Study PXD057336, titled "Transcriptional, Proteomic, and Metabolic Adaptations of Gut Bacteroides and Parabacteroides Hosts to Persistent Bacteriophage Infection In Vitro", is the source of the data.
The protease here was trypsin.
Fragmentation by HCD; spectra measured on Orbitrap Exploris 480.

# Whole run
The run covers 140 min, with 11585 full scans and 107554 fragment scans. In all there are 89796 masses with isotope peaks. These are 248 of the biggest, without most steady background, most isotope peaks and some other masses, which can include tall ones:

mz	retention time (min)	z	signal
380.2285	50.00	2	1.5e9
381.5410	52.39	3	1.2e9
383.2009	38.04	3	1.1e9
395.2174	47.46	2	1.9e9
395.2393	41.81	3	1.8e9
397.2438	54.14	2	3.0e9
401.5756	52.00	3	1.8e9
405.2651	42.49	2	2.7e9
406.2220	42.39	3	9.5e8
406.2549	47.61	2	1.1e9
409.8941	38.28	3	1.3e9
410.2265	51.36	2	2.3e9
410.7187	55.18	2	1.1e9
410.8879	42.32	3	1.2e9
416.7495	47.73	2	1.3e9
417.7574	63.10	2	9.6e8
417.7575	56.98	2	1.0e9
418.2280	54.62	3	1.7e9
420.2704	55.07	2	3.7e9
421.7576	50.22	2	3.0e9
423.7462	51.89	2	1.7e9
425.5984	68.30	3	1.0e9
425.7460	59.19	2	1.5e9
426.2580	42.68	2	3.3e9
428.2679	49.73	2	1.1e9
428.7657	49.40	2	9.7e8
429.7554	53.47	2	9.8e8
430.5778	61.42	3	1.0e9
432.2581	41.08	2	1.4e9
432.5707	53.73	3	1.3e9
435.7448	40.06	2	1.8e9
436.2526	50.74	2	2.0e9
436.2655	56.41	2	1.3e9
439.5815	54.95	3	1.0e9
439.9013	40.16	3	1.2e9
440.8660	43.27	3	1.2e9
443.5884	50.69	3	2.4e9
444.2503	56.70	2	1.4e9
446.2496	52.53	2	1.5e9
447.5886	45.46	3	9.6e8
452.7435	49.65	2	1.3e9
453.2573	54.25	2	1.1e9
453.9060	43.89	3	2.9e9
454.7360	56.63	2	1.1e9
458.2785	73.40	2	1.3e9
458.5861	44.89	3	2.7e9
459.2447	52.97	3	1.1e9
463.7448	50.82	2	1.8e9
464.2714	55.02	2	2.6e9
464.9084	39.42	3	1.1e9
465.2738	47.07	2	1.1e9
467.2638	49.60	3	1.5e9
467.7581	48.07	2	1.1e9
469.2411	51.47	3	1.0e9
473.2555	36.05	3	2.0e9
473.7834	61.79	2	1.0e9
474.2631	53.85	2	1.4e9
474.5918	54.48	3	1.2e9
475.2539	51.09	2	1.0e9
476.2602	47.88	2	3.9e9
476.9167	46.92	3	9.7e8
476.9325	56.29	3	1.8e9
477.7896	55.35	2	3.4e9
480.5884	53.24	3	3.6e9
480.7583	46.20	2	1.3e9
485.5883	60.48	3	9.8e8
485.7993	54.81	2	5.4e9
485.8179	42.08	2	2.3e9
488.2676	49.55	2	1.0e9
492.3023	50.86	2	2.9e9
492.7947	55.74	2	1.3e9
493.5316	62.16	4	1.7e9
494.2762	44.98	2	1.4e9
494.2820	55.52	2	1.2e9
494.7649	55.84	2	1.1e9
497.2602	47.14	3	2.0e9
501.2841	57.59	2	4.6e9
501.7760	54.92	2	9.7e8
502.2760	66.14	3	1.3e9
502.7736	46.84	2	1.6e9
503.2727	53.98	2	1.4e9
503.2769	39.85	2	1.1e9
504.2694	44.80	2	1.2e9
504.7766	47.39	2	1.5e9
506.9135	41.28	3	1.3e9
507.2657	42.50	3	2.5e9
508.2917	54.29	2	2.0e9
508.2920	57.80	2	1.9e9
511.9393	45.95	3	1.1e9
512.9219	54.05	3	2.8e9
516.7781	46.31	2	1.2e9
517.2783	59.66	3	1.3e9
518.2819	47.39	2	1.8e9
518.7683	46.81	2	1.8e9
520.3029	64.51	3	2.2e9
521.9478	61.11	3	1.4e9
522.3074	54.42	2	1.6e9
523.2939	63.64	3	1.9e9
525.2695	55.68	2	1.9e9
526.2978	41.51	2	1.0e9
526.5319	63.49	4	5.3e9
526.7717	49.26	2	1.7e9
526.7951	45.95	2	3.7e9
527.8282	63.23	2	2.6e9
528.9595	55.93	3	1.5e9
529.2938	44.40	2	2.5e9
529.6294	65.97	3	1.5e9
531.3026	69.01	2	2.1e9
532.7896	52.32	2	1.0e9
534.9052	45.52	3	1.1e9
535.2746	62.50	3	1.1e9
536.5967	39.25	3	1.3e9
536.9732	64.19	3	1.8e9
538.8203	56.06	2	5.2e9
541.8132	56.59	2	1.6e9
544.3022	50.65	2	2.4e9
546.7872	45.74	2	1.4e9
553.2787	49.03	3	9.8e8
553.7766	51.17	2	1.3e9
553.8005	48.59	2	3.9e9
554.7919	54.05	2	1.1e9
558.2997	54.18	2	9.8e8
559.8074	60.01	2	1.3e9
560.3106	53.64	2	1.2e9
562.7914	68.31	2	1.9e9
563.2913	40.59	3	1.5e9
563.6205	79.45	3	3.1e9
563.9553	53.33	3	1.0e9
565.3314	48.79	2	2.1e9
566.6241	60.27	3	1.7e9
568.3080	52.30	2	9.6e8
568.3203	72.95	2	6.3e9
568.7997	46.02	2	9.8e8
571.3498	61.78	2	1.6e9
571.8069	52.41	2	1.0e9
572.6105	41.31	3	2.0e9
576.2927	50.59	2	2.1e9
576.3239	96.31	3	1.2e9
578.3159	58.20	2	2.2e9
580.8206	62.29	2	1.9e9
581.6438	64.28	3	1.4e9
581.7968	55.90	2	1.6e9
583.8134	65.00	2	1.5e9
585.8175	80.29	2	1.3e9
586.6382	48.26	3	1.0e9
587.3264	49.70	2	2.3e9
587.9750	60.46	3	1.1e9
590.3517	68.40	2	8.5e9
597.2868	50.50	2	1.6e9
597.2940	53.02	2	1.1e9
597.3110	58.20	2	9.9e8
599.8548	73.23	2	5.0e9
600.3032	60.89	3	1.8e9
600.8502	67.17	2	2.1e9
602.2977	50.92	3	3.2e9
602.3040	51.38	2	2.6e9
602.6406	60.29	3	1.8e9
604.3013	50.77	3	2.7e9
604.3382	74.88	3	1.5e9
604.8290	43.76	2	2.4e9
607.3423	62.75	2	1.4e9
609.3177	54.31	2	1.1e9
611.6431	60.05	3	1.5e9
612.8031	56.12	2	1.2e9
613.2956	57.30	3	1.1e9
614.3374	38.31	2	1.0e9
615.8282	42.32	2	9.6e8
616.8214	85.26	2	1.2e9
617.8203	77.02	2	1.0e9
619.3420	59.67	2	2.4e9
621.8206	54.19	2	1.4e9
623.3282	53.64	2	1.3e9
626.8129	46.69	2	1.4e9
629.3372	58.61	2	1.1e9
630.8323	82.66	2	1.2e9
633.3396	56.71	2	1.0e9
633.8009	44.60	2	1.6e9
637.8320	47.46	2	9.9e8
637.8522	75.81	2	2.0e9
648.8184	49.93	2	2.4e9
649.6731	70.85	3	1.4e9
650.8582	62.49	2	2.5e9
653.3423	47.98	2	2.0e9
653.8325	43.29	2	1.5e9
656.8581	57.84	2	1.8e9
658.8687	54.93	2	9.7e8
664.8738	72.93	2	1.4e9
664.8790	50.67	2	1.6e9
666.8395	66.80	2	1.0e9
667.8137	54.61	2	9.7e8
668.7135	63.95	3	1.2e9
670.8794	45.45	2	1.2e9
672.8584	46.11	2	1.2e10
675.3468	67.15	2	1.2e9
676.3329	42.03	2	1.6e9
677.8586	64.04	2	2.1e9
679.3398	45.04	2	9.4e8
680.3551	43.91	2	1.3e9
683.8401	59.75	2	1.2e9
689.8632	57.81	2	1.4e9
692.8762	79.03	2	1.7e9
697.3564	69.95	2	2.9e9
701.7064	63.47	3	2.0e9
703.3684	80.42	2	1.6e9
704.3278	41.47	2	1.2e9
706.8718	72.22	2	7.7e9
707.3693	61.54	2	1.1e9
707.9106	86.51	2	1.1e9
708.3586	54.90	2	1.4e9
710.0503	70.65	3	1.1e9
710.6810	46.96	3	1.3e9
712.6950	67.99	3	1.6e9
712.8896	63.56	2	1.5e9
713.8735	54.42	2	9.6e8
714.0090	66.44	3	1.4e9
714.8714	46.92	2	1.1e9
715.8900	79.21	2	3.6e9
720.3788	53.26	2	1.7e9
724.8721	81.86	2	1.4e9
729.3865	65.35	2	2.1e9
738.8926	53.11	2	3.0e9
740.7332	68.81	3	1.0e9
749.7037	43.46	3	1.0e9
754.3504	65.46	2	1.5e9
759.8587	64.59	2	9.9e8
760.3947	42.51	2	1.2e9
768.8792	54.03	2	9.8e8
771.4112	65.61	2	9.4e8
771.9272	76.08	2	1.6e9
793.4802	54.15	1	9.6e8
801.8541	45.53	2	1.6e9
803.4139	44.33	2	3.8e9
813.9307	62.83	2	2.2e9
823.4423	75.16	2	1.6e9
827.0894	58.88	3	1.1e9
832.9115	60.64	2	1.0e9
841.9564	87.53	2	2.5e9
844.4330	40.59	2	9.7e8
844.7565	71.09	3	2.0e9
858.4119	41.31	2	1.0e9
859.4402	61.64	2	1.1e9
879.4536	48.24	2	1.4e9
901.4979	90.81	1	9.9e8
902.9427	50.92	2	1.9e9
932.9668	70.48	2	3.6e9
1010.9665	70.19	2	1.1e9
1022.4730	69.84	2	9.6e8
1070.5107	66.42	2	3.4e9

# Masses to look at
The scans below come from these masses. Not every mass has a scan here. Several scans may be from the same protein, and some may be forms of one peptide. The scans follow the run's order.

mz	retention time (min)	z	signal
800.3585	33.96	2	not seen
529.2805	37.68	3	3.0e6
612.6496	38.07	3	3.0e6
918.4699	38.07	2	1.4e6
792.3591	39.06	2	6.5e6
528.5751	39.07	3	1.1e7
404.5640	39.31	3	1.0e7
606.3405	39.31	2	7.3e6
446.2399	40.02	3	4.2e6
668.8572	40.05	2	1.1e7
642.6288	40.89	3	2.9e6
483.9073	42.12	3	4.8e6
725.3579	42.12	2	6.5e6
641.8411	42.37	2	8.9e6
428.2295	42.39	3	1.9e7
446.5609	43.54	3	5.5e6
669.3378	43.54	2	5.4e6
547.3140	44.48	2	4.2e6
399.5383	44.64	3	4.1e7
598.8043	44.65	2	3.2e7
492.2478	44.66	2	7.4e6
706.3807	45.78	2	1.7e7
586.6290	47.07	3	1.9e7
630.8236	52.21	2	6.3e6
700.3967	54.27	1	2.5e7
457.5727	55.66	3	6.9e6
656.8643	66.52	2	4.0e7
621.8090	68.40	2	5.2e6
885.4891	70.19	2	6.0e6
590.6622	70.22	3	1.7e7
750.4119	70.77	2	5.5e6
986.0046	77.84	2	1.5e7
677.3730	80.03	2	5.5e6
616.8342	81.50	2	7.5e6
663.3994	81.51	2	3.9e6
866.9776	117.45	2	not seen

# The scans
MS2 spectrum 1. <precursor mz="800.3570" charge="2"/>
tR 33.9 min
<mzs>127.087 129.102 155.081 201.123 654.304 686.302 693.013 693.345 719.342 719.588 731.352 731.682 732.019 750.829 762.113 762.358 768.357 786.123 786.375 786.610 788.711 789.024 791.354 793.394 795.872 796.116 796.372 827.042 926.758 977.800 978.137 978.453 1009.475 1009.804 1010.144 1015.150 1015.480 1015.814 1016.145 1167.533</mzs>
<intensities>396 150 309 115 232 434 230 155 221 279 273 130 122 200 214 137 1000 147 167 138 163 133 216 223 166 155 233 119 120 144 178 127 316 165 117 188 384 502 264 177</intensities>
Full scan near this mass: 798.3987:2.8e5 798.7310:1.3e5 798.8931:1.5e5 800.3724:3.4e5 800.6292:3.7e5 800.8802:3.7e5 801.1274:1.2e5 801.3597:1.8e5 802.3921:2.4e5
Proposed sequence: VEGM[+15.9949]GTSEGGDRFNK
Probability correct: 90%
Other possibilities: none
Identified fragments: 129.102 = y1-H2O, 201.123 = a2, 654.304 = y13-CH4SO²⁺, 686.302 = y13²⁺, 719.342 = y6-NH3, 750.829 = y14²⁺, 768.357 = prec-CH4SO²⁺, 791.354 = prec-H2O²⁺, 793.394 = y7, 1009.475 = y9, 1167.533 = y11

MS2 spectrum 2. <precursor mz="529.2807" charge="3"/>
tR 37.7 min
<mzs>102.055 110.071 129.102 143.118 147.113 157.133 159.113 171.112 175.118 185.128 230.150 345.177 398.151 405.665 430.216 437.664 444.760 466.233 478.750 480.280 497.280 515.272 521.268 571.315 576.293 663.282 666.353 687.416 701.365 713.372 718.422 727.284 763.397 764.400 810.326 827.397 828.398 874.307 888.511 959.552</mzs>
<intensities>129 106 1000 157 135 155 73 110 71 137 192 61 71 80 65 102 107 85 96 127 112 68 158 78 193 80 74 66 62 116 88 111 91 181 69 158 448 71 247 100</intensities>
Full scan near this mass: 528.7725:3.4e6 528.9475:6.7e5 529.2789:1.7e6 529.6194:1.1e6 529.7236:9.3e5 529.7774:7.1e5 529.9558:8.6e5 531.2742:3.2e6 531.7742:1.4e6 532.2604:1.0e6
Proposed sequence: no reliable match

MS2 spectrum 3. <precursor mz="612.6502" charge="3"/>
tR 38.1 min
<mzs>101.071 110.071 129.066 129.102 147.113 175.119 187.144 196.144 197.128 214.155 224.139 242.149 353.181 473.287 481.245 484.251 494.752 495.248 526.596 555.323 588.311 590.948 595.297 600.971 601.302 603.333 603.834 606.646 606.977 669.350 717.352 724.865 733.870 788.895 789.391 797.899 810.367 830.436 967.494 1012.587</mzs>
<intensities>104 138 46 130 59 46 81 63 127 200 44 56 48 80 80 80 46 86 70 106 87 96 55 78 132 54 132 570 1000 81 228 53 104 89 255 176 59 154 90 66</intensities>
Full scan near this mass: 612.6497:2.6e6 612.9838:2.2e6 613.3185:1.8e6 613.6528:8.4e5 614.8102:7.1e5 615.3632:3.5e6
Proposed sequence: QIQENKQHLEDINAR
Probability correct: 99%
Other possibilities: none
Identified fragments: 101.071 = a1, 110.071 = imm. H, 175.119 = y1, 214.155 = a2, 224.139 = b2-H2O, 242.149 = b2, 353.181 = b3-NH3, 473.287 = y4, 481.245 = b4-H2O, 484.251 = y8²⁺, 494.752 = b8-H2O²⁺, 495.248 = b8-NH3²⁺, 588.311 = y5, 606.646 = prec-H2O³⁺, 606.977 = prec-NH3³⁺, 669.350 = y11²⁺, 717.352 = y6, 724.865 = y12-H2O²⁺, 733.870 = y12²⁺, 788.895 = y13-H2O²⁺, 789.391 = y13-NH3²⁺, 797.899 = y13²⁺, 830.436 = y7, 967.494 = y8

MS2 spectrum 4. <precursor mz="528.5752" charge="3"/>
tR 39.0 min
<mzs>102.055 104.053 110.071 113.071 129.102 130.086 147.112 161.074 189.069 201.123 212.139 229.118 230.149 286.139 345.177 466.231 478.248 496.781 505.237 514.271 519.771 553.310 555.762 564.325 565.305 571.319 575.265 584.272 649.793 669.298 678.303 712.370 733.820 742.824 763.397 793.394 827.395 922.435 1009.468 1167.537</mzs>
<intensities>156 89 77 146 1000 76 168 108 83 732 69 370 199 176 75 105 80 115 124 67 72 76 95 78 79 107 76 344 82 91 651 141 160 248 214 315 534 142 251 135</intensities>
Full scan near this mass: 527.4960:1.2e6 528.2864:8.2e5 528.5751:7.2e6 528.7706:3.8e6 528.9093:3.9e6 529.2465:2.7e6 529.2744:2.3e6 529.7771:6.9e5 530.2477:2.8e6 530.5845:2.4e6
Relative to scan 1, the neutral mass is about 16.00 Da lighter. The peaks in common include that scan's y7, y9 and y11. Shifted by that mass, divided by the ion's charge: scan 1's y13²⁺ to 678.303, y14²⁺ to 742.824.
Proposed sequence: VEGMGTSEGGDRFNK
Probability correct: 99%
Other possibilities: none
Identified fragments: 102.055 = imm. E, 104.053 = imm. M, 129.102 = y1-H2O, 130.086 = y1-NH3, 147.112 = y1, 161.074 = int(GM-CO), 189.069 = int(GM), 201.123 = a2, 229.118 = b2, 286.139 = b3, 505.237 = y9²⁺, 555.762 = y10²⁺, 564.325 = y4, 575.265 = y11-H2O²⁺, 584.272 = y11²⁺, 649.793 = y12²⁺, 669.298 = y13-H2O²⁺, 678.303 = y13²⁺, 733.820 = y14-H2O²⁺, 742.824 = y14²⁺, 793.394 = y7, 922.435 = y8, 1009.468 = y9, 1167.537 = y11
Probable co-eluting peptide: TKDFVAM[+15.9949]TK (2+), giving 230.149 = b2, 345.177 = b3, 466.231 = y4, 712.370 = y6, 827.395 = y7

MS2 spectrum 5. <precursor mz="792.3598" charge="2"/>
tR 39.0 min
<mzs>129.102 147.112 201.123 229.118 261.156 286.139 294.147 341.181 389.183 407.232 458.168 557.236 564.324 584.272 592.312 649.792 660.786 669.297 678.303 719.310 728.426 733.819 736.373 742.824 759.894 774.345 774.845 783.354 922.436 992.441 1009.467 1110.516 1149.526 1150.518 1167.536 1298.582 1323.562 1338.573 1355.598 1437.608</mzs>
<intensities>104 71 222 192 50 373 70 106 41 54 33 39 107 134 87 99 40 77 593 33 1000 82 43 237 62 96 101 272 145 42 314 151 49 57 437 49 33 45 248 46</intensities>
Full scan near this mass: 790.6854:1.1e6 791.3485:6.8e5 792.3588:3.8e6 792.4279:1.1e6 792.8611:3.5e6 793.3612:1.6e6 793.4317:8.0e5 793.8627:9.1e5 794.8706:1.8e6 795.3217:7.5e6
The same neutral mass as scan 4, in a different charge state and at about the same time. The peaks in common include scan 4's y4, y8, y9, y11, y11²⁺, y12²⁺, y13²⁺ and y14²⁺.
Proposed sequence: VEGMGTSEGGDRFNK
Probability correct: 99%
Other possibilities: none
Identified fragments: 129.102 = y1-H2O, 147.112 = y1, 201.123 = a2, 229.118 = b2, 261.156 = y2, 286.139 = b3, 557.236 = b6-H2O, 564.324 = y4, 584.272 = y11²⁺, 649.792 = y12²⁺, 669.297 = y13-H2O²⁺, 678.303 = y13²⁺, 719.310 = b14²⁺, 733.819 = y14-H2O²⁺, 736.373 = y6, 742.824 = y14²⁺, 783.354 = prec-H2O²⁺, 922.436 = y8, 992.441 = y9-NH3, 1009.467 = y9, 1110.516 = y10, 1149.526 = y11-H2O, 1150.518 = y11-NH3, 1167.536 = y11, 1298.582 = y12, 1323.562 = b13, 1338.573 = y13-NH3, 1355.598 = y13, 1437.608 = b14

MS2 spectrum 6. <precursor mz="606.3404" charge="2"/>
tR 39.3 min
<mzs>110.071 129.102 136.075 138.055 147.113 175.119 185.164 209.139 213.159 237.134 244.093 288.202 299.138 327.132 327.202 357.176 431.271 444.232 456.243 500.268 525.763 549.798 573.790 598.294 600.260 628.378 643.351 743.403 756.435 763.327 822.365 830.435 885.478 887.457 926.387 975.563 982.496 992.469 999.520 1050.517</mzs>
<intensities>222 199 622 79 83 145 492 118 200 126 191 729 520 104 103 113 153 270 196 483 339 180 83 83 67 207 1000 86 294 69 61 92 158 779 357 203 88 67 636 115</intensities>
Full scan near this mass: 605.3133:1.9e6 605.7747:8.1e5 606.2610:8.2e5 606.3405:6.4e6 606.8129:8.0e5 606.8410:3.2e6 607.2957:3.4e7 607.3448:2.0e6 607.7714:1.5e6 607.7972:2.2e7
Proposed sequence: LVNELPDKQR
Probability correct: 99%
Other possibilities: none
Identified fragments: 175.119 = y1, 185.164 = a2, 213.159 = b2, 244.093 = int(NE), 327.202 = b3, 357.176 = int(NEL), 431.271 = y3, 456.243 = b4, 500.268 = y8²⁺, 549.798 = y9²⁺, 643.351 = y5, 756.435 = y6, 885.478 = y7, 982.496 = y8-NH3, 999.520 = y8

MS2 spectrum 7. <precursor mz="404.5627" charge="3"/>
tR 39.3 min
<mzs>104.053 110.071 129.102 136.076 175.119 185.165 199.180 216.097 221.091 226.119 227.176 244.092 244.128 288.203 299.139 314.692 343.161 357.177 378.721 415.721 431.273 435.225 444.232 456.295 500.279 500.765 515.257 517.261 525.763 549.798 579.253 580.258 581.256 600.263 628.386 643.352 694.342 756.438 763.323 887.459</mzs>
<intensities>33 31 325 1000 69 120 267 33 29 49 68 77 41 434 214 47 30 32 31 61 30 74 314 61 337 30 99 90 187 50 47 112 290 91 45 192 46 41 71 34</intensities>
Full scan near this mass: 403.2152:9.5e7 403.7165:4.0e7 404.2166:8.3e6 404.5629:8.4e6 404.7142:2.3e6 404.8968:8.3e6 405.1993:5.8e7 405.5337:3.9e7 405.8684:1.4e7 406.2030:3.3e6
Same neutral mass as scan 6, at another charge and at about the same time. Shared peaks include that scan's y1, y3, y5, y6 and y9²⁺.
Proposed sequence: LVNELPDKQR
Probability correct: 90%
Other possibilities: none
Identified fragments: 175.119 = y1, 185.165 = a2, 378.721 = y6²⁺, 431.273 = y3, 549.798 = y9²⁺, 643.352 = y5, 756.438 = y6

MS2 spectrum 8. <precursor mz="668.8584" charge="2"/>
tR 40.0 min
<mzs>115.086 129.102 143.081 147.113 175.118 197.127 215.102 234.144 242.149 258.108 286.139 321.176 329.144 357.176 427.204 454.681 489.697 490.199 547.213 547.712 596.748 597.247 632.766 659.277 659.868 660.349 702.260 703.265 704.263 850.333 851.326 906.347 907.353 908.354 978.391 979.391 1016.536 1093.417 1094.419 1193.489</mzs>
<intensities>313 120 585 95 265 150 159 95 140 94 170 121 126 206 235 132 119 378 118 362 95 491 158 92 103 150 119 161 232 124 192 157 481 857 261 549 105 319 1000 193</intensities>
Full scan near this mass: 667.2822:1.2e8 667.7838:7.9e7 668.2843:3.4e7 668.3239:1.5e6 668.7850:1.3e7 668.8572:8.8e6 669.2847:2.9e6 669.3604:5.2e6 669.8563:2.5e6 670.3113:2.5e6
Proposed sequence: RDLTGSVTSVSSK
Probability correct: 90%
Other possibilities: none
Identified fragments: 129.102 = y1-H2O, 147.113 = y1, 234.144 = y2, 321.176 = y3, 660.349 = prec-NH3²⁺, 1016.536 = b10
Probable co-eluting peptide: AAVDAGFC[+57.0215]DHDR (2+), giving 143.081 = b2, 175.118 = y1, 242.149 = b3, 357.176 = b4, 427.204 = y3, 702.260 = y5, 906.347 = y7

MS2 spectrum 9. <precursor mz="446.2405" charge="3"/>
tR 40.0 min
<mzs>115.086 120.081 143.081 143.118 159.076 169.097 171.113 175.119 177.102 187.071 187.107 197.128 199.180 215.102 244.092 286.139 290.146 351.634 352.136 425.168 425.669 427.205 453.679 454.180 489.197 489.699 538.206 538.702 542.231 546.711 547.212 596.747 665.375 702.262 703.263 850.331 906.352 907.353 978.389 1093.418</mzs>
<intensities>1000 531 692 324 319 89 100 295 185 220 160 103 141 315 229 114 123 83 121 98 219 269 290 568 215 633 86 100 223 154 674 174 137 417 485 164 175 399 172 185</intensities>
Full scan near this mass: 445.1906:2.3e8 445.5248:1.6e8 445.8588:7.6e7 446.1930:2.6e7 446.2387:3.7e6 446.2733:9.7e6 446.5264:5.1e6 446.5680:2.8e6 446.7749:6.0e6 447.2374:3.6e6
Proposed sequence: no reliable match

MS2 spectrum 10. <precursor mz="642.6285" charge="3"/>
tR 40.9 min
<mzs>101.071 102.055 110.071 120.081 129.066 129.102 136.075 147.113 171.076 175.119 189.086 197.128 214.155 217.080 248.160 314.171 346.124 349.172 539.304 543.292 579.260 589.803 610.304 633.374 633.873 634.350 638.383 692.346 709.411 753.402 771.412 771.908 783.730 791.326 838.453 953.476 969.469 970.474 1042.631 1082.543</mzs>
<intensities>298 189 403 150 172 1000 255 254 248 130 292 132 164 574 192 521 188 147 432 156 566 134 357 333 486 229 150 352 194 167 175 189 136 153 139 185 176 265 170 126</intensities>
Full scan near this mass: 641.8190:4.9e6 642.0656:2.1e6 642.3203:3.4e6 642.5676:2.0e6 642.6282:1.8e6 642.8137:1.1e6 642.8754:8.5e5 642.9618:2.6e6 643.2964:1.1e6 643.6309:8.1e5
Proposed sequence: FKNVDGSEDNQITESDK
Probability correct: 90%
Other possibilities: none
Identified fragments: 101.071 = imm. Q, 102.055 = imm. E, 120.081 = imm. F, 129.102 = y1-H2O, 147.113 = y1, 349.172 = y3, 579.260 = y5, 692.346 = y6
Probable co-eluting peptide: TDEYSQAHKPVVQQDEAVGHAVR (4+), giving 175.119 = y1, 217.080 = b2, 346.124 = b3, 539.304 = y5, 709.411 = y7, 838.453 = y8, 953.476 = y9

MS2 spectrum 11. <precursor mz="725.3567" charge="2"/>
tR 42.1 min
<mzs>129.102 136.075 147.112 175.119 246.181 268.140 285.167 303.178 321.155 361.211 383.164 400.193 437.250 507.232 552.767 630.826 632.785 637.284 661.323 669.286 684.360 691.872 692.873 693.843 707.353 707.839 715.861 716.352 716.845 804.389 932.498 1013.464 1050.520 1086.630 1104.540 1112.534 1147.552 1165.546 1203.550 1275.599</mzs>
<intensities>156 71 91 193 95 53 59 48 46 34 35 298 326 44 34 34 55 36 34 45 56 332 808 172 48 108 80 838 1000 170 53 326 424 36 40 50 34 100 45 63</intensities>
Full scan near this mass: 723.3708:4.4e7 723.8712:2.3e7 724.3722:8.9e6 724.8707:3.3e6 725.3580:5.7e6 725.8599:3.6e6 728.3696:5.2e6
Proposed sequence: QRDPSGSVADVYR
Probability correct: 99%
Other possibilities: none
Identified fragments: 136.075 = imm. Y, 175.119 = y1, 268.140 = b2-NH3, 285.167 = b2, 321.155 = b6²⁺, 383.164 = b3-NH3, 400.193 = b3, 437.250 = y3, 507.232 = b10²⁺, 661.323 = y12²⁺, 716.352 = prec-H2O²⁺, 716.845 = prec-NH3²⁺, 1013.464 = b10, 1050.520 = y10, 1112.534 = b11, 1165.546 = y11, 1275.599 = b12

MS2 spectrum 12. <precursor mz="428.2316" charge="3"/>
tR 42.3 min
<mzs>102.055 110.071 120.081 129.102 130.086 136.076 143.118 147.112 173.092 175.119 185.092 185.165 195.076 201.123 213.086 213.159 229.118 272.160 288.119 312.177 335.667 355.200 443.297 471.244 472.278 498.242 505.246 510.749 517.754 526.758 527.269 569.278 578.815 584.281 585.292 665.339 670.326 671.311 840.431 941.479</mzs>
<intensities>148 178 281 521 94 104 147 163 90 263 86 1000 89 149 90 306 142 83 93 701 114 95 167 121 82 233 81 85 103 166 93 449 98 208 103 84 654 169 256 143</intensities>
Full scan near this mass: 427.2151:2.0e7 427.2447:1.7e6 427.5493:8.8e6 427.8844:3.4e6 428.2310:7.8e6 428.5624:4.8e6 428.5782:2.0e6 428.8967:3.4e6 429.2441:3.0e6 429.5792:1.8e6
Proposed sequence: IVETGLTAADHR
Probability correct: 99%
Other possibilities: none
Identified fragments: 102.055 = imm. E, 110.071 = imm. H, 173.092 = int(TA), 175.119 = y1, 185.165 = a2, 201.123 = int(VE-CO), 213.159 = b2, 229.118 = int(VE), 272.160 = int(TGL), 288.119 = int(ETG), 312.177 = y2, 335.667 = y6²⁺, 471.244 = y9²⁺, 498.242 = y4, 526.758 = y10-H2O²⁺, 569.278 = y5, 670.326 = y6, 840.431 = y8, 941.479 = y9

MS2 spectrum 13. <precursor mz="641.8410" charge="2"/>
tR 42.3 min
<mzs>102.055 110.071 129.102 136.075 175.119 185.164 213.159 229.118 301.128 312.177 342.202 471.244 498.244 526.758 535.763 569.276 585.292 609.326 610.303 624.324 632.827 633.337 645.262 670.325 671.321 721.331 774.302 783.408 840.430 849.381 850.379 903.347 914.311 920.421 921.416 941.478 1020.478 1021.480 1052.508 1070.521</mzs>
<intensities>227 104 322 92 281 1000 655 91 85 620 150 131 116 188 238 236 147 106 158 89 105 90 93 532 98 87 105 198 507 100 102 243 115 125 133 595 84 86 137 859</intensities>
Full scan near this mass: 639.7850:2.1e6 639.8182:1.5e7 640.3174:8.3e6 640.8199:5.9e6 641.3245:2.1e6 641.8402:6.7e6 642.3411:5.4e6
Same neutral mass as scan 12, at another charge and at about the same time. Shared peaks include scan 12's y1, y2, y4, y5, y6, y8, y9 and y9²⁺.
Proposed sequence: IVETGLTAADHR
Probability correct: 99%
Other possibilities: none
Identified fragments: 102.055 = imm. E, 110.071 = imm. H, 175.119 = y1, 185.164 = a2, 213.159 = b2, 229.118 = int(VE), 312.177 = y2, 342.202 = b3, 471.244 = y9²⁺, 498.244 = y4, 526.758 = y10-H2O²⁺, 535.763 = y10²⁺, 569.276 = y5, 585.292 = y11²⁺, 670.325 = y6, 783.408 = y7, 840.430 = y8, 941.478 = y9, 1052.508 = y10-H2O, 1070.521 = y10

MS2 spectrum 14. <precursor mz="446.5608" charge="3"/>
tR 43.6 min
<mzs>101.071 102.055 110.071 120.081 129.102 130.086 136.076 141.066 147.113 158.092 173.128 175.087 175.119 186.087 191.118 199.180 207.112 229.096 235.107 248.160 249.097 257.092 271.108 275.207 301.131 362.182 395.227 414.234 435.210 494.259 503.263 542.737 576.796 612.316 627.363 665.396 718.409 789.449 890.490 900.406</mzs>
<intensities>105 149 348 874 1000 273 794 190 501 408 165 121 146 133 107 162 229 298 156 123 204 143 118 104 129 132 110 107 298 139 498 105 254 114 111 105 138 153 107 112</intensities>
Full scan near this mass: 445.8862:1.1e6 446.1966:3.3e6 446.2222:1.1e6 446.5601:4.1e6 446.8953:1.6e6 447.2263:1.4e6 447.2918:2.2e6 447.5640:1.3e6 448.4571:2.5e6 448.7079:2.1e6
Proposed sequence: NAFDTADKNLTK
Probability correct: 99%
Other possibilities: none
Identified fragments: 120.081 = imm. F, 129.102 = y1-H2O, 130.086 = y1-NH3, 147.113 = y1, 158.092 = a2, 186.087 = b2, 248.160 = y2, 395.227 = y7²⁺, 494.259 = y9-H2O²⁺, 503.263 = y9²⁺, 576.796 = y10²⁺, 612.316 = y11²⁺, 718.409 = y6, 789.449 = y7, 890.490 = y8

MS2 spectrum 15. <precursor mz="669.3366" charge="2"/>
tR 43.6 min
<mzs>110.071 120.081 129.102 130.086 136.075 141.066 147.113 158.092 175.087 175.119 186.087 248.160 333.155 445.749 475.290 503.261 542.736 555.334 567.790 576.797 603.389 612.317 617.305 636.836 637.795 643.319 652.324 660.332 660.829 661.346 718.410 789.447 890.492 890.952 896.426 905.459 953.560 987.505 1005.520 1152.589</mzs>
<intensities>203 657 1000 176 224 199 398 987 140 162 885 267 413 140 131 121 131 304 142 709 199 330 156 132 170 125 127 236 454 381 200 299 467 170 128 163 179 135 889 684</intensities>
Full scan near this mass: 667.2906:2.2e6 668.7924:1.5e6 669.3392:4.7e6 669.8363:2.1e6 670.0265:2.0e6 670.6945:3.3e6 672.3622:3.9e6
The same neutral mass as scan 14, at another charge and at about the same time. Recurring here: scan 14's y1, y2, y6, y7, y8, y9²⁺, y10²⁺ and y11²⁺.
Proposed sequence: NAFDTADKNLTK
Probability correct: 99%
Other possibilities: none
Identified fragments: 120.081 = imm. F, 129.102 = y1-H2O, 130.086 = y1-NH3, 147.113 = y1, 158.092 = a2, 186.087 = b2, 248.160 = y2, 333.155 = b3, 445.749 = y8²⁺, 475.290 = y4, 503.261 = y9²⁺, 567.790 = y10-H2O²⁺, 576.797 = y10²⁺, 612.317 = y11²⁺, 660.332 = prec-H2O²⁺, 660.829 = prec-NH3²⁺, 718.410 = y6, 789.447 = y7, 890.492 = y8, 987.505 = y9-H2O, 1005.520 = y9, 1152.589 = y10

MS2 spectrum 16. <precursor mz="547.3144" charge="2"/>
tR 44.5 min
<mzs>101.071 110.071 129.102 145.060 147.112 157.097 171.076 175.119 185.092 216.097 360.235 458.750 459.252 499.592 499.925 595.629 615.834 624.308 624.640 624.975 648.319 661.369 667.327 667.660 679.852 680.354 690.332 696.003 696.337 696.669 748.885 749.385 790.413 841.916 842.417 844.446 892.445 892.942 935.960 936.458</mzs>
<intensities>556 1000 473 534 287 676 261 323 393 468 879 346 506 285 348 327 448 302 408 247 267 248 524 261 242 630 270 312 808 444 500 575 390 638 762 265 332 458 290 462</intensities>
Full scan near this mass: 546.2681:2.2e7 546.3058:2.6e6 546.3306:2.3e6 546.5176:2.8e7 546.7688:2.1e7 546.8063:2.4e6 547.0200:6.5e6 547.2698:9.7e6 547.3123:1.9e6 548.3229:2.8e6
Proposed sequence: TAYAAIIDKK
Probability correct: 30%
Other possibilities: other, probability 70%
Identified fragments: 129.102 = y1-H2O, 147.112 = y1

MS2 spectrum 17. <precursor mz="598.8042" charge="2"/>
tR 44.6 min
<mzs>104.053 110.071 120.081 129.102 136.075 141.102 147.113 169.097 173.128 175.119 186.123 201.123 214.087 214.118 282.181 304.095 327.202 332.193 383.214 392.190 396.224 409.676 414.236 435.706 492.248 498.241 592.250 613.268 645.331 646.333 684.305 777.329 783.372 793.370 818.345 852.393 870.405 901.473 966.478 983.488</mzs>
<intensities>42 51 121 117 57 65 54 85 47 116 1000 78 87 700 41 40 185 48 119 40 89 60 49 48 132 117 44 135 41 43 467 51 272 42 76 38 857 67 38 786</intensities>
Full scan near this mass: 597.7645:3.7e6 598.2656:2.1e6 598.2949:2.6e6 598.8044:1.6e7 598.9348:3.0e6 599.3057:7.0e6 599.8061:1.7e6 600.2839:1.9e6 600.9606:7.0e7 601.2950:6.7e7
Proposed sequence: NVLSVADDAHR
Probability correct: 99%
Other possibilities: none
Identified fragments: 110.071 = imm. H, 173.128 = int(LS-CO), 175.119 = y1, 186.123 = a2, 201.123 = int(LS), 214.118 = b2, 327.202 = b3, 383.214 = y3, 392.190 = y7²⁺, 396.224 = b4-H2O, 414.236 = b4, 435.706 = y8²⁺, 492.248 = y9²⁺, 498.241 = y4, 613.268 = y5, 684.305 = y6, 783.372 = y7, 852.393 = y8-H2O, 870.405 = y8, 983.488 = y9

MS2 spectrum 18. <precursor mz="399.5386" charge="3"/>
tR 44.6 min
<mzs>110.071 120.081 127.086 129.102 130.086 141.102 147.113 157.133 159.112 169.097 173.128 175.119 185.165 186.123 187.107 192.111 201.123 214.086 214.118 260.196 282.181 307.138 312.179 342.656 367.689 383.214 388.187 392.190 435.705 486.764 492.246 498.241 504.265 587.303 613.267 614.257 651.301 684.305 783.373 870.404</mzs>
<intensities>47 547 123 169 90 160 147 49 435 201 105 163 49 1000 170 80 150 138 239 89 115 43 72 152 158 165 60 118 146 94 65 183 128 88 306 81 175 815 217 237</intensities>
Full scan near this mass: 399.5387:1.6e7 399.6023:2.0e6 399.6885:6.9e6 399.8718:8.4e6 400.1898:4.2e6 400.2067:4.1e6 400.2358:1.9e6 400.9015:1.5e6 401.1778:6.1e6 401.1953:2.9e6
The same neutral mass as scan 17, at another charge and at about the same time. The peaks in common include scan 17's y4, y5, y6, y7, y7²⁺, y8, y8²⁺ and y9²⁺.
Proposed sequence: NVLSVADDAHR
Probability correct: 99%
Other possibilities: none
Identified fragments: 110.071 = imm. H, 159.112 = int(SV-CO), 169.097 = int(SV-H2O), 173.128 = int(LS-CO), 175.119 = y1, 186.123 = a2, 187.107 = int(SV), 192.111 = y3²⁺, 201.123 = int(LS), 214.118 = b2, 307.138 = y5²⁺, 312.179 = y2, 342.656 = y6²⁺, 383.214 = y3, 392.190 = y7²⁺, 435.705 = y8²⁺, 492.246 = y9²⁺, 498.241 = y4, 613.267 = y5, 684.305 = y6, 783.373 = y7, 870.404 = y8

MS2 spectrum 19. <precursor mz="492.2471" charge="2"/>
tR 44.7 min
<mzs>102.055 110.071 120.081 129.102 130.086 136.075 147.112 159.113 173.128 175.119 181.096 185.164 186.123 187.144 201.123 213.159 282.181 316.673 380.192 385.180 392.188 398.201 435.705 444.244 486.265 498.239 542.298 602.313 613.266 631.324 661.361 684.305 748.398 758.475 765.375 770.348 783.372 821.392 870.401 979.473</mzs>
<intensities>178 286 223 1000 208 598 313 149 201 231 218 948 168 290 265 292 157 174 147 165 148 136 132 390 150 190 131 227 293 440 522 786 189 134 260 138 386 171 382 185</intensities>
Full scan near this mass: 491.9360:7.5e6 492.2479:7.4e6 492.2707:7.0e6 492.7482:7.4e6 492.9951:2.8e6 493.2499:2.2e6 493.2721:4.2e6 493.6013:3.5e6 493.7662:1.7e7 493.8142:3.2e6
Relative to scan 17, the neutral mass is about 213.11 Da lighter. The two peak together, so the shorter may have broken off the longer in the ion source. The peaks in common include scan 17's y1, y4, y5, y6, y7, y7²⁺, y8 and y8²⁺. Shifted by that mass: that scan's b4 to 201.123 (b2 here).
Proposed sequence: LSVADDAHR
Probability correct: 99%
Other possibilities: none
Identified fragments: 110.071 = imm. H, 173.128 = a2, 175.119 = y1, 201.123 = b2, 282.181 = b3-H2O, 392.188 = y7²⁺, 435.705 = y8²⁺, 498.239 = y4, 613.266 = y5, 684.305 = y6, 783.372 = y7, 870.401 = y8

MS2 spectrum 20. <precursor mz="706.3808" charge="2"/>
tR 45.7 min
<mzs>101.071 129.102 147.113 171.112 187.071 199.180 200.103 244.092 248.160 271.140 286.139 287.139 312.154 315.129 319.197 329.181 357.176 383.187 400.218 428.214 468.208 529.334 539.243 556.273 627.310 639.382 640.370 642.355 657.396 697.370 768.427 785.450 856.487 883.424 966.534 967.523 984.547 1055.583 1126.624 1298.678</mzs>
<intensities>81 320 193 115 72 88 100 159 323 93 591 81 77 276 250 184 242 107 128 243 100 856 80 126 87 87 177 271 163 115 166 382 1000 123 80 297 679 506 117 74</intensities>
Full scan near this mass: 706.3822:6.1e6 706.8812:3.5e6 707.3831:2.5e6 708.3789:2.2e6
Proposed sequence: LGDAAQAQQPLATK
Probability correct: 99%
Other possibilities: none
Identified fragments: 101.071 = imm. Q, 129.102 = y1-H2O, 147.113 = y1, 171.112 = b2, 187.071 = int(DA), 200.103 = int(AQ), 244.092 = int(GDA), 248.160 = y2, 271.140 = int(AAQ), 286.139 = b3, 315.129 = int(GDAA), 319.197 = y3, 329.181 = a4, 357.176 = b4, 400.218 = a5, 428.214 = b5, 529.334 = y5, 539.243 = b6-NH3, 556.273 = b6, 627.310 = b7, 639.382 = y6-H2O, 640.370 = y6-NH3, 657.396 = y6, 697.370 = prec-H2O²⁺, 768.427 = y7-NH3, 785.450 = y7, 856.487 = y8, 883.424 = b9, 966.534 = y9-H2O, 967.523 = y9-NH3, 984.547 = y9, 1055.583 = y10, 1126.624 = y11, 1298.678 = y13

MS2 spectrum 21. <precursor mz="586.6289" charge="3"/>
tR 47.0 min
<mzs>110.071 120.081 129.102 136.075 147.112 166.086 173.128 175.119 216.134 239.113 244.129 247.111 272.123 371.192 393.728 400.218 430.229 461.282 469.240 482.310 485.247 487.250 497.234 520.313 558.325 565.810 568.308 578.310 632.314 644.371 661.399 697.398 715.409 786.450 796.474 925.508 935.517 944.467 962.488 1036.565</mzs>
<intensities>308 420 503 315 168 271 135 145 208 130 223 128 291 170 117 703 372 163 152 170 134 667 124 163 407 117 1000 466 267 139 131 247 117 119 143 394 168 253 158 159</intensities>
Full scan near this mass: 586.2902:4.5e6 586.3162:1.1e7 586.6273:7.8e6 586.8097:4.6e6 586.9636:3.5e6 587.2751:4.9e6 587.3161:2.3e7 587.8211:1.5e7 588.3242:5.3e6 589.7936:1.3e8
Proposed sequence: RNDVFYGDESITGKR as its M+1 isotope
Probability correct: 85%
Other possibilities: other, probability 15%
Identified fragments: 120.081 = imm. F, 136.075 = imm. Y, 175.119 = y1, 461.282 = y4, 485.247 = b4, 632.314 = b5, 644.371 = y6-NH3, 661.399 = y6, 962.488 = y9

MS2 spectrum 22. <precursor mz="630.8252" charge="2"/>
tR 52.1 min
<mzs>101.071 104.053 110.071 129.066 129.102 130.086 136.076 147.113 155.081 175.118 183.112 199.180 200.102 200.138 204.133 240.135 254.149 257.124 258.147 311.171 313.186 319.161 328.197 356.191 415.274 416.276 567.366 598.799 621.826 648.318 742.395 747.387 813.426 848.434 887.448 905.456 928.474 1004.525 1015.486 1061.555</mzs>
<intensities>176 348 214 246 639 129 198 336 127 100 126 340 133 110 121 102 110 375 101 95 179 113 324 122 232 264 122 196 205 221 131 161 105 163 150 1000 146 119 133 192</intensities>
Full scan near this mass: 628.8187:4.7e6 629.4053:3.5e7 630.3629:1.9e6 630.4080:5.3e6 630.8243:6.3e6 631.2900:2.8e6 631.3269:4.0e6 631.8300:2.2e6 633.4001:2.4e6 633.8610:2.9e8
Proposed sequence: GAAGVGTVTDLDGK
Probability correct: 99%
Other possibilities: none
Identified fragments: 101.071 = a2, 129.066 = b2, 129.102 = y1-H2O, 130.086 = y1-NH3, 147.113 = y1, 200.102 = b3, 204.133 = y2, 257.124 = b4, 319.161 = y3, 328.197 = a5, 356.191 = b5, 648.318 = y6, 747.387 = y7, 848.434 = y8, 887.448 = y9-H2O, 905.456 = y9, 1004.525 = y10, 1061.555 = y11

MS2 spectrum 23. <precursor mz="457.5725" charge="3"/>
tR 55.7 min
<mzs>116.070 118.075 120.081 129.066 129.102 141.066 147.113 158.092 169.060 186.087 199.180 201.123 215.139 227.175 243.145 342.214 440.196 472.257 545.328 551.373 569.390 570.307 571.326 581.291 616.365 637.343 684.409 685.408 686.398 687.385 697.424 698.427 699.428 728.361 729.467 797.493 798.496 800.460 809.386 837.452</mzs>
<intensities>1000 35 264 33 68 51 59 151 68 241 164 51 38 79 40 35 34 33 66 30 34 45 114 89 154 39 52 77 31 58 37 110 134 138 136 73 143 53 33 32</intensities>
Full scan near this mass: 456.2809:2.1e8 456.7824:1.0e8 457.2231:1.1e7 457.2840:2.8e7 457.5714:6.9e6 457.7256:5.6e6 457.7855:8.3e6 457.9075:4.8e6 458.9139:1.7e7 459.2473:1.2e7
Proposed sequence: FSDLASIYNGRK
Probability correct: 90%
Other possibilities: none
Identified fragments: 120.081 = imm. F, 129.102 = y1-H2O, 147.113 = y1, 637.343 = y5, 837.452 = y7

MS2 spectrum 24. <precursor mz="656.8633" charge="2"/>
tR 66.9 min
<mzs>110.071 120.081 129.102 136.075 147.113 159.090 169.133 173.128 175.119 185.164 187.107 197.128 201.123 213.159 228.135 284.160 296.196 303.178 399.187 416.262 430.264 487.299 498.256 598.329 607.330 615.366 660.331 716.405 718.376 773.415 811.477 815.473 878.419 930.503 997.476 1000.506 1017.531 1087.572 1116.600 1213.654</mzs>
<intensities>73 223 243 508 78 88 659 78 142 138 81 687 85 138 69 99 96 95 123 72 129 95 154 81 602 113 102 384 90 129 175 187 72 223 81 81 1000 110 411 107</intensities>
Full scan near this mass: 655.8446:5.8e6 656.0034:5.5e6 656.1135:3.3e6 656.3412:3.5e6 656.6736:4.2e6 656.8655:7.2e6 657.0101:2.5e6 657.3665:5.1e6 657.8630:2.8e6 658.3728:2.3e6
Proposed sequence: VPVSDVTQALAGR
Probability correct: 99%
Other possibilities: none
Identified fragments: 169.133 = a2, 173.128 = int(VT-CO), 175.119 = y1, 187.107 = int(VS), 197.128 = b2, 201.123 = int(VT), 284.160 = int(PVS), 296.196 = b3, 303.178 = y3, 399.187 = int(PVSD), 416.262 = y4, 487.299 = y5, 498.256 = b5, 598.329 = y6-NH3, 607.330 = y12²⁺, 716.405 = y7, 815.473 = y8, 930.503 = y9, 1000.506 = y10-NH3, 1017.531 = y10, 1116.600 = y11, 1213.654 = y12

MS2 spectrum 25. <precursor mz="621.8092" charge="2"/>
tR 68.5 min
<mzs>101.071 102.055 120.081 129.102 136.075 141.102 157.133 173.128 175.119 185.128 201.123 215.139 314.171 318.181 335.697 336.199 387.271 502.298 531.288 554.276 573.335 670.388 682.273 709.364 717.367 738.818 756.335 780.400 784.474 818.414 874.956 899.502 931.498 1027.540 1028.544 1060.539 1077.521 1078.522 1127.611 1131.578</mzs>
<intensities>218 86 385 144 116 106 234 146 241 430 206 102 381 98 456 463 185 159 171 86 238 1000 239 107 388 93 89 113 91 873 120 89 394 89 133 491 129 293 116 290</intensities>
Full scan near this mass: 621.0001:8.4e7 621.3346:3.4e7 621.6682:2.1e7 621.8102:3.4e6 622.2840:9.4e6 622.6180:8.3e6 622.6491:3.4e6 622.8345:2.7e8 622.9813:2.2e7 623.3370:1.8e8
Proposed sequence: FSDLASIYNGR
Probability correct: 90%
Other possibilities: none
Identified fragments: 120.081 = imm. F, 136.075 = imm. Y, 175.119 = y1, 709.364 = y6, 780.400 = y7, 1077.521 = y10-H2O, 1078.522 = y10-NH3
Probable co-eluting peptide: LSQYNKVEDIPADVLR (3+), giving 201.123 = b2, 387.271 = y3, 502.298 = y4, 573.335 = y5, 670.388 = y6, 1027.540 = y9

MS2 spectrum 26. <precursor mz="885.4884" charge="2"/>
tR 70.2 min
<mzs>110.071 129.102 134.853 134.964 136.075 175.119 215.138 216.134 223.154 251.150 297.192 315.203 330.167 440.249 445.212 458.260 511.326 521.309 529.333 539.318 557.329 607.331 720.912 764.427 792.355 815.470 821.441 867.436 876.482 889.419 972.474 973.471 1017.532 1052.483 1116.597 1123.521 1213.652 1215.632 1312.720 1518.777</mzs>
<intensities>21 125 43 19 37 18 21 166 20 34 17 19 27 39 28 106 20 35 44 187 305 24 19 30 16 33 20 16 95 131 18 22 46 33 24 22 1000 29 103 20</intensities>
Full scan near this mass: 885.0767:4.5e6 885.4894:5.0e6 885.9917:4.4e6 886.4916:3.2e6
Relative to scan 24, this peptide measures about 457.25 Da heavier. Shared peaks include that scan's y1, y8, y10, y11, y12 and y12²⁺.
Proposed sequence: ELSKVPVSDVTQALAGR
Probability correct: 99%
Other possibilities: none
Identified fragments: 175.119 = y1, 215.138 = a2, 216.134 = int(SK), 297.192 = int(SKV-H2O), 315.203 = int(SKV), 330.167 = b3, 440.249 = b4-H2O, 458.260 = b4, 529.333 = a5, 539.318 = b5-H2O, 557.329 = b5, 607.331 = y12²⁺, 720.912 = y14²⁺, 764.427 = y15²⁺, 815.470 = y8, 876.482 = prec-H2O²⁺, 1017.532 = y10, 1116.597 = y11, 1213.652 = y12, 1312.720 = y13

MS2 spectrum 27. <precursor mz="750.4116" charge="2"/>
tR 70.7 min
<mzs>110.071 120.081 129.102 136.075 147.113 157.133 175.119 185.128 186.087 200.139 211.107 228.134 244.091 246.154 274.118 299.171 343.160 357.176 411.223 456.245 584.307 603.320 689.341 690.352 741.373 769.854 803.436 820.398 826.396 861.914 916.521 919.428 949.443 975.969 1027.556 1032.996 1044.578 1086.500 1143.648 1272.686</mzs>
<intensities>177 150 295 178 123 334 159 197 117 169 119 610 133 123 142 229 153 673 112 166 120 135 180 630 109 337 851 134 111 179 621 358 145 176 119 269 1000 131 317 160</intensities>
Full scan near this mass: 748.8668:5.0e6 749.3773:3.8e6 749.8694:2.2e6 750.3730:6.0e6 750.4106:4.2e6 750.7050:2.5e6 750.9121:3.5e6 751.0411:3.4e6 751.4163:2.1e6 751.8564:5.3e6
Proposed sequence: LNEVQILSNNISR
Probability correct: 99%
Other possibilities: none
Identified fragments: 175.119 = y1, 200.139 = a2, 211.107 = b2-NH3, 228.134 = b2, 244.091 = int(NE), 343.160 = int(NEV), 357.176 = b3, 456.245 = b4, 584.307 = b5, 603.320 = y5, 690.352 = y6, 803.436 = y7, 916.521 = y8, 1027.556 = y9-NH3, 1044.578 = y9, 1143.648 = y10, 1272.686 = y11
Probable co-eluting peptide: ALNLDAIHDTVHEMAKDEAR (3+), giving 185.128 = b2, 246.154 = y2, 299.171 = b3, 820.398 = y7, 949.443 = y8, 1086.500 = y9

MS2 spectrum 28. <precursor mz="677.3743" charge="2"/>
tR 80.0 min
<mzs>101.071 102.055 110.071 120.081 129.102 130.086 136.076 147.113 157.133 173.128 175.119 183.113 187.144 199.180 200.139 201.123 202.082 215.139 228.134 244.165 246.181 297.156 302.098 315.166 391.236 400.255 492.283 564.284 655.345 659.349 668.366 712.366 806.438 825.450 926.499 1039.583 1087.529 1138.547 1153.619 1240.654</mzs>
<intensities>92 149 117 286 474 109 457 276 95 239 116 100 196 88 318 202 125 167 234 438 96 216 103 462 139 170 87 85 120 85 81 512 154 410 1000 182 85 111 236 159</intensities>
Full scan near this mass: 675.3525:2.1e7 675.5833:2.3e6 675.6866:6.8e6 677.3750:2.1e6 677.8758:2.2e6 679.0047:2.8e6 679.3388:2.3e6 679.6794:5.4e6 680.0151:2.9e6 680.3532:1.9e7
Proposed sequence: LSNITLGYTFPK
Probability correct: 99%
Other possibilities: none
Identified fragments: 120.081 = imm. F, 129.102 = y1-H2O, 130.086 = y1-NH3, 136.076 = imm. Y, 147.113 = y1, 173.128 = a2, 183.113 = b2-H2O, 187.144 = int(IT-CO), 200.139 = int(NI-CO), 201.123 = b2, 202.082 = int(SN), 215.139 = int(IT), 228.134 = int(NI), 244.165 = y2, 297.156 = b3-H2O, 315.166 = b3, 391.236 = y3, 492.283 = y4, 655.345 = y5, 668.366 = prec-H2O²⁺, 712.366 = y6, 825.450 = y7, 926.499 = y8, 1039.583 = y9, 1153.619 = y10, 1240.654 = y11

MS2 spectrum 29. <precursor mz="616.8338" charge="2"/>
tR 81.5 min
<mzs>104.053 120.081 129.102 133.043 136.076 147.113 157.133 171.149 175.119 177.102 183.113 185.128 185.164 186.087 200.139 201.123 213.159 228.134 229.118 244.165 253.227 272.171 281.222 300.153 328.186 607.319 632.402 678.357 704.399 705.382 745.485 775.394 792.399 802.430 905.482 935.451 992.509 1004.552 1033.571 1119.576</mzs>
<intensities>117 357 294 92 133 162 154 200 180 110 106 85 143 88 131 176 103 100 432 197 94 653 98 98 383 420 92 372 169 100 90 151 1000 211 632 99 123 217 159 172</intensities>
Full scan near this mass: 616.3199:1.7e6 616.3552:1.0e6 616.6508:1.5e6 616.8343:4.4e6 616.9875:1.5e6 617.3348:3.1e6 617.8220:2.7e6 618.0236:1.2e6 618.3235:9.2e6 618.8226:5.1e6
Proposed sequence: LDVLNAGEFVR
Probability correct: 99%
Other possibilities: none
Identified fragments: 120.081 = imm. F, 175.119 = y1, 185.164 = int(VL-CO), 186.087 = int(NA), 200.139 = int(LN-CO), 201.123 = a2, 213.159 = int(VL), 228.134 = int(LN), 229.118 = b2, 328.186 = b3, 607.319 = y5, 678.357 = y6, 792.399 = y7, 905.482 = y8, 1004.552 = y9, 1119.576 = y10

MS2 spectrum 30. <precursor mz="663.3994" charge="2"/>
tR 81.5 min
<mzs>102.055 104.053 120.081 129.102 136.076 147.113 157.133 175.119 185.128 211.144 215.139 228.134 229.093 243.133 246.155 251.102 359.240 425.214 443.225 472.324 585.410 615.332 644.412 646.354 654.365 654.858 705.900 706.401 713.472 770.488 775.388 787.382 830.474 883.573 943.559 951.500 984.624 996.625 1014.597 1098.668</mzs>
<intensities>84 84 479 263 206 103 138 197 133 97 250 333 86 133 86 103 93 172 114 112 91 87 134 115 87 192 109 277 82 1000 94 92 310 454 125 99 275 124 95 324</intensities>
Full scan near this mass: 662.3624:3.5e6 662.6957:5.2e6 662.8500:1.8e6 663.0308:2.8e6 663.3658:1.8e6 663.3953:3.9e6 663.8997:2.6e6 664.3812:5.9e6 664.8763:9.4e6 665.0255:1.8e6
Proposed sequence: INNTIGQILLAR
Probability correct: 99%
Other possibilities: none
Identified fragments: 157.133 = int(LA-CO), 175.119 = y1, 185.128 = int(LA), 215.139 = int(TI), 228.134 = b2, 229.093 = int(NN), 246.155 = y2, 359.240 = y3, 425.214 = b4-H2O, 443.225 = b4, 472.324 = y4, 585.410 = y5, 713.472 = y6, 770.488 = y7, 883.573 = y8, 984.624 = y9, 1098.668 = y10

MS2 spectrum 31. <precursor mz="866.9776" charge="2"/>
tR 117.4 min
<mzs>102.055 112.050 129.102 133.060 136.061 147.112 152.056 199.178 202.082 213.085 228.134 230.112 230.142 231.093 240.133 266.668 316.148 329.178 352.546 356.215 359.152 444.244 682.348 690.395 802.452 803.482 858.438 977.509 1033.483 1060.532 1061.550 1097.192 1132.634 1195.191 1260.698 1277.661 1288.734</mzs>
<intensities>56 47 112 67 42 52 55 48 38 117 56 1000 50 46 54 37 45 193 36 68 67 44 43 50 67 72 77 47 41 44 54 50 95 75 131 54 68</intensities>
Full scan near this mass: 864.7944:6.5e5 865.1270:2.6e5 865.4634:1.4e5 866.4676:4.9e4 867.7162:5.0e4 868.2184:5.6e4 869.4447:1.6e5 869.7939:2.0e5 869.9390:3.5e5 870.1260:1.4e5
Proposed sequence: no reliable match

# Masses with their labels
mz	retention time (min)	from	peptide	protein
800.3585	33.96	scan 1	VEGM[+15.9949]GTSEGGDRFNK	TonB-dependent receptor (A0A3E4IEM2)
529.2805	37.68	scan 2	unlabelled	-
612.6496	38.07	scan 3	QIQENKQHLEDINAR	sbcC
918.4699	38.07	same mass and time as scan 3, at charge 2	QIQENKQHLEDINAR	sbcC
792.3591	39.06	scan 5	VEGMGTSEGGDRFNK	TonB-dependent receptor (A0A3E4IEM2)
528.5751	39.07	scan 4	VEGMGTSEGGDRFNK	TonB-dependent receptor (A0A3E4IEM2)
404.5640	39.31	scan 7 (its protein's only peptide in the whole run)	LVNELPDKQR	Sigma-70 family RNA polymerase sigma factor (A0A414LEL9) (rests on one peptide)
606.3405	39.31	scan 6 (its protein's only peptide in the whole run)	LVNELPDKQR	Sigma-70 family RNA polymerase sigma factor (A0A414LEL9) (rests on one peptide)
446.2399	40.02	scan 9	unlabelled	-
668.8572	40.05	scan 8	RDLTGSVTSVSSK	TonB-dependent receptor (A0A3E4IEM2)
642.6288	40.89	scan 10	FKNVDGSEDNQITESDK	TonB-dependent receptor (A0A3E4IEM2)
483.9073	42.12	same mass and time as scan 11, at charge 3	QRDPSGSVADVYR	Uncharacterized protein (A0A6I2ND73)
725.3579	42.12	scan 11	QRDPSGSVADVYR	Uncharacterized protein (A0A6I2ND73)
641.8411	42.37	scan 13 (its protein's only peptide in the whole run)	IVETGLTAADHR	DUF4105 domain-containing protein (A0A3E4ID95) (rests on one peptide)
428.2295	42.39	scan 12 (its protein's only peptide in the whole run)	IVETGLTAADHR	DUF4105 domain-containing protein (A0A3E4ID95) (rests on one peptide)
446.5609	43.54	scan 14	NAFDTADKNLTK	sbcC
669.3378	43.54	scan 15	NAFDTADKNLTK	sbcC
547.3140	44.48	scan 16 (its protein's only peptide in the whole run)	TAYAAIIDKK (only a guess)	Uncharacterized protein (A0AAQ0LIT7), if the peptide is right (rests on one peptide)
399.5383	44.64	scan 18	NVLSVADDAHR	TonB-dependent receptor (A0A3E4IEM2)
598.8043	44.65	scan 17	NVLSVADDAHR	TonB-dependent receptor (A0A3E4IEM2)
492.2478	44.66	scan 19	LSVADDAHR	TonB-dependent receptor (A0A3E4IEM2)
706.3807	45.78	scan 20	LGDAAQAQQPLATK	Uncharacterized protein (A0A6I2ND73)
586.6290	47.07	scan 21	RNDVFYGDESITGKR as its M+1 isotope	TonB-dependent receptor (A0A3E4IEM2)
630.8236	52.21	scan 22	GAAGVGTVTDLDGK	TonB-dependent receptor (A0A3E4IEM2)
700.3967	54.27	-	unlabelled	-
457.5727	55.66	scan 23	FSDLASIYNGRK	TonB-dependent receptor (A0A3E4IEM2)
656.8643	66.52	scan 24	VPVSDVTQALAGR	TonB-dependent receptor (A0A3E4IEM2)
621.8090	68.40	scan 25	FSDLASIYNGR	TonB-dependent receptor (A0A3E4IEM2)
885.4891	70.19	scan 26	ELSKVPVSDVTQALAGR	TonB-dependent receptor (A0A3E4IEM2)
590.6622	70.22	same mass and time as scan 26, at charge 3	ELSKVPVSDVTQALAGR	TonB-dependent receptor (A0A3E4IEM2)
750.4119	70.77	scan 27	LNEVQILSNNISR	sbcC
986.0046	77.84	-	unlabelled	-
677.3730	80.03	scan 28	LSNITLGYTFPK	TonB-dependent receptor (A0A3E4IEM2)
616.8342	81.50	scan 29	LDVLNAGEFVR	TonB-dependent receptor (A0A3E4IEM2)
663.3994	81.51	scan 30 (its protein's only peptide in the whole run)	INNTIGQILLAR	trpB (rests on one peptide)
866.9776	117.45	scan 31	unlabelled	-

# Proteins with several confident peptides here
- Scans 1, 4, 5, 8, 10, 17, 18, 19, 21, 22, 23, 24, 25, 26, 28 and 29: 13 peptides of TonB-dependent receptor (DWZ32_03395, A0A3E4IEM2, Bacteroides intestinalis). These scans cover residues 48-61, 119-148, 257-267, 297-308, 387-401, 484-498, 862-878, 932-942 and 994-1005 of its 1068 residues.
- Scans 3, 14, 15 and 27: 3 peptides of Nuclease SbcCD subunit C (sbcC, A0A6N2S2A7, Bacteroides intestinalis). These scans cover residues 652-679 and 696-707 of its 1140 residues.
- Scans 11 and 20: 2 peptides of Uncharacterized protein (GKD58_09235, A0A6I2ND73, Parabacteroides distasonis). These scans cover residues 27-40 and 161-173 of its 252 residues.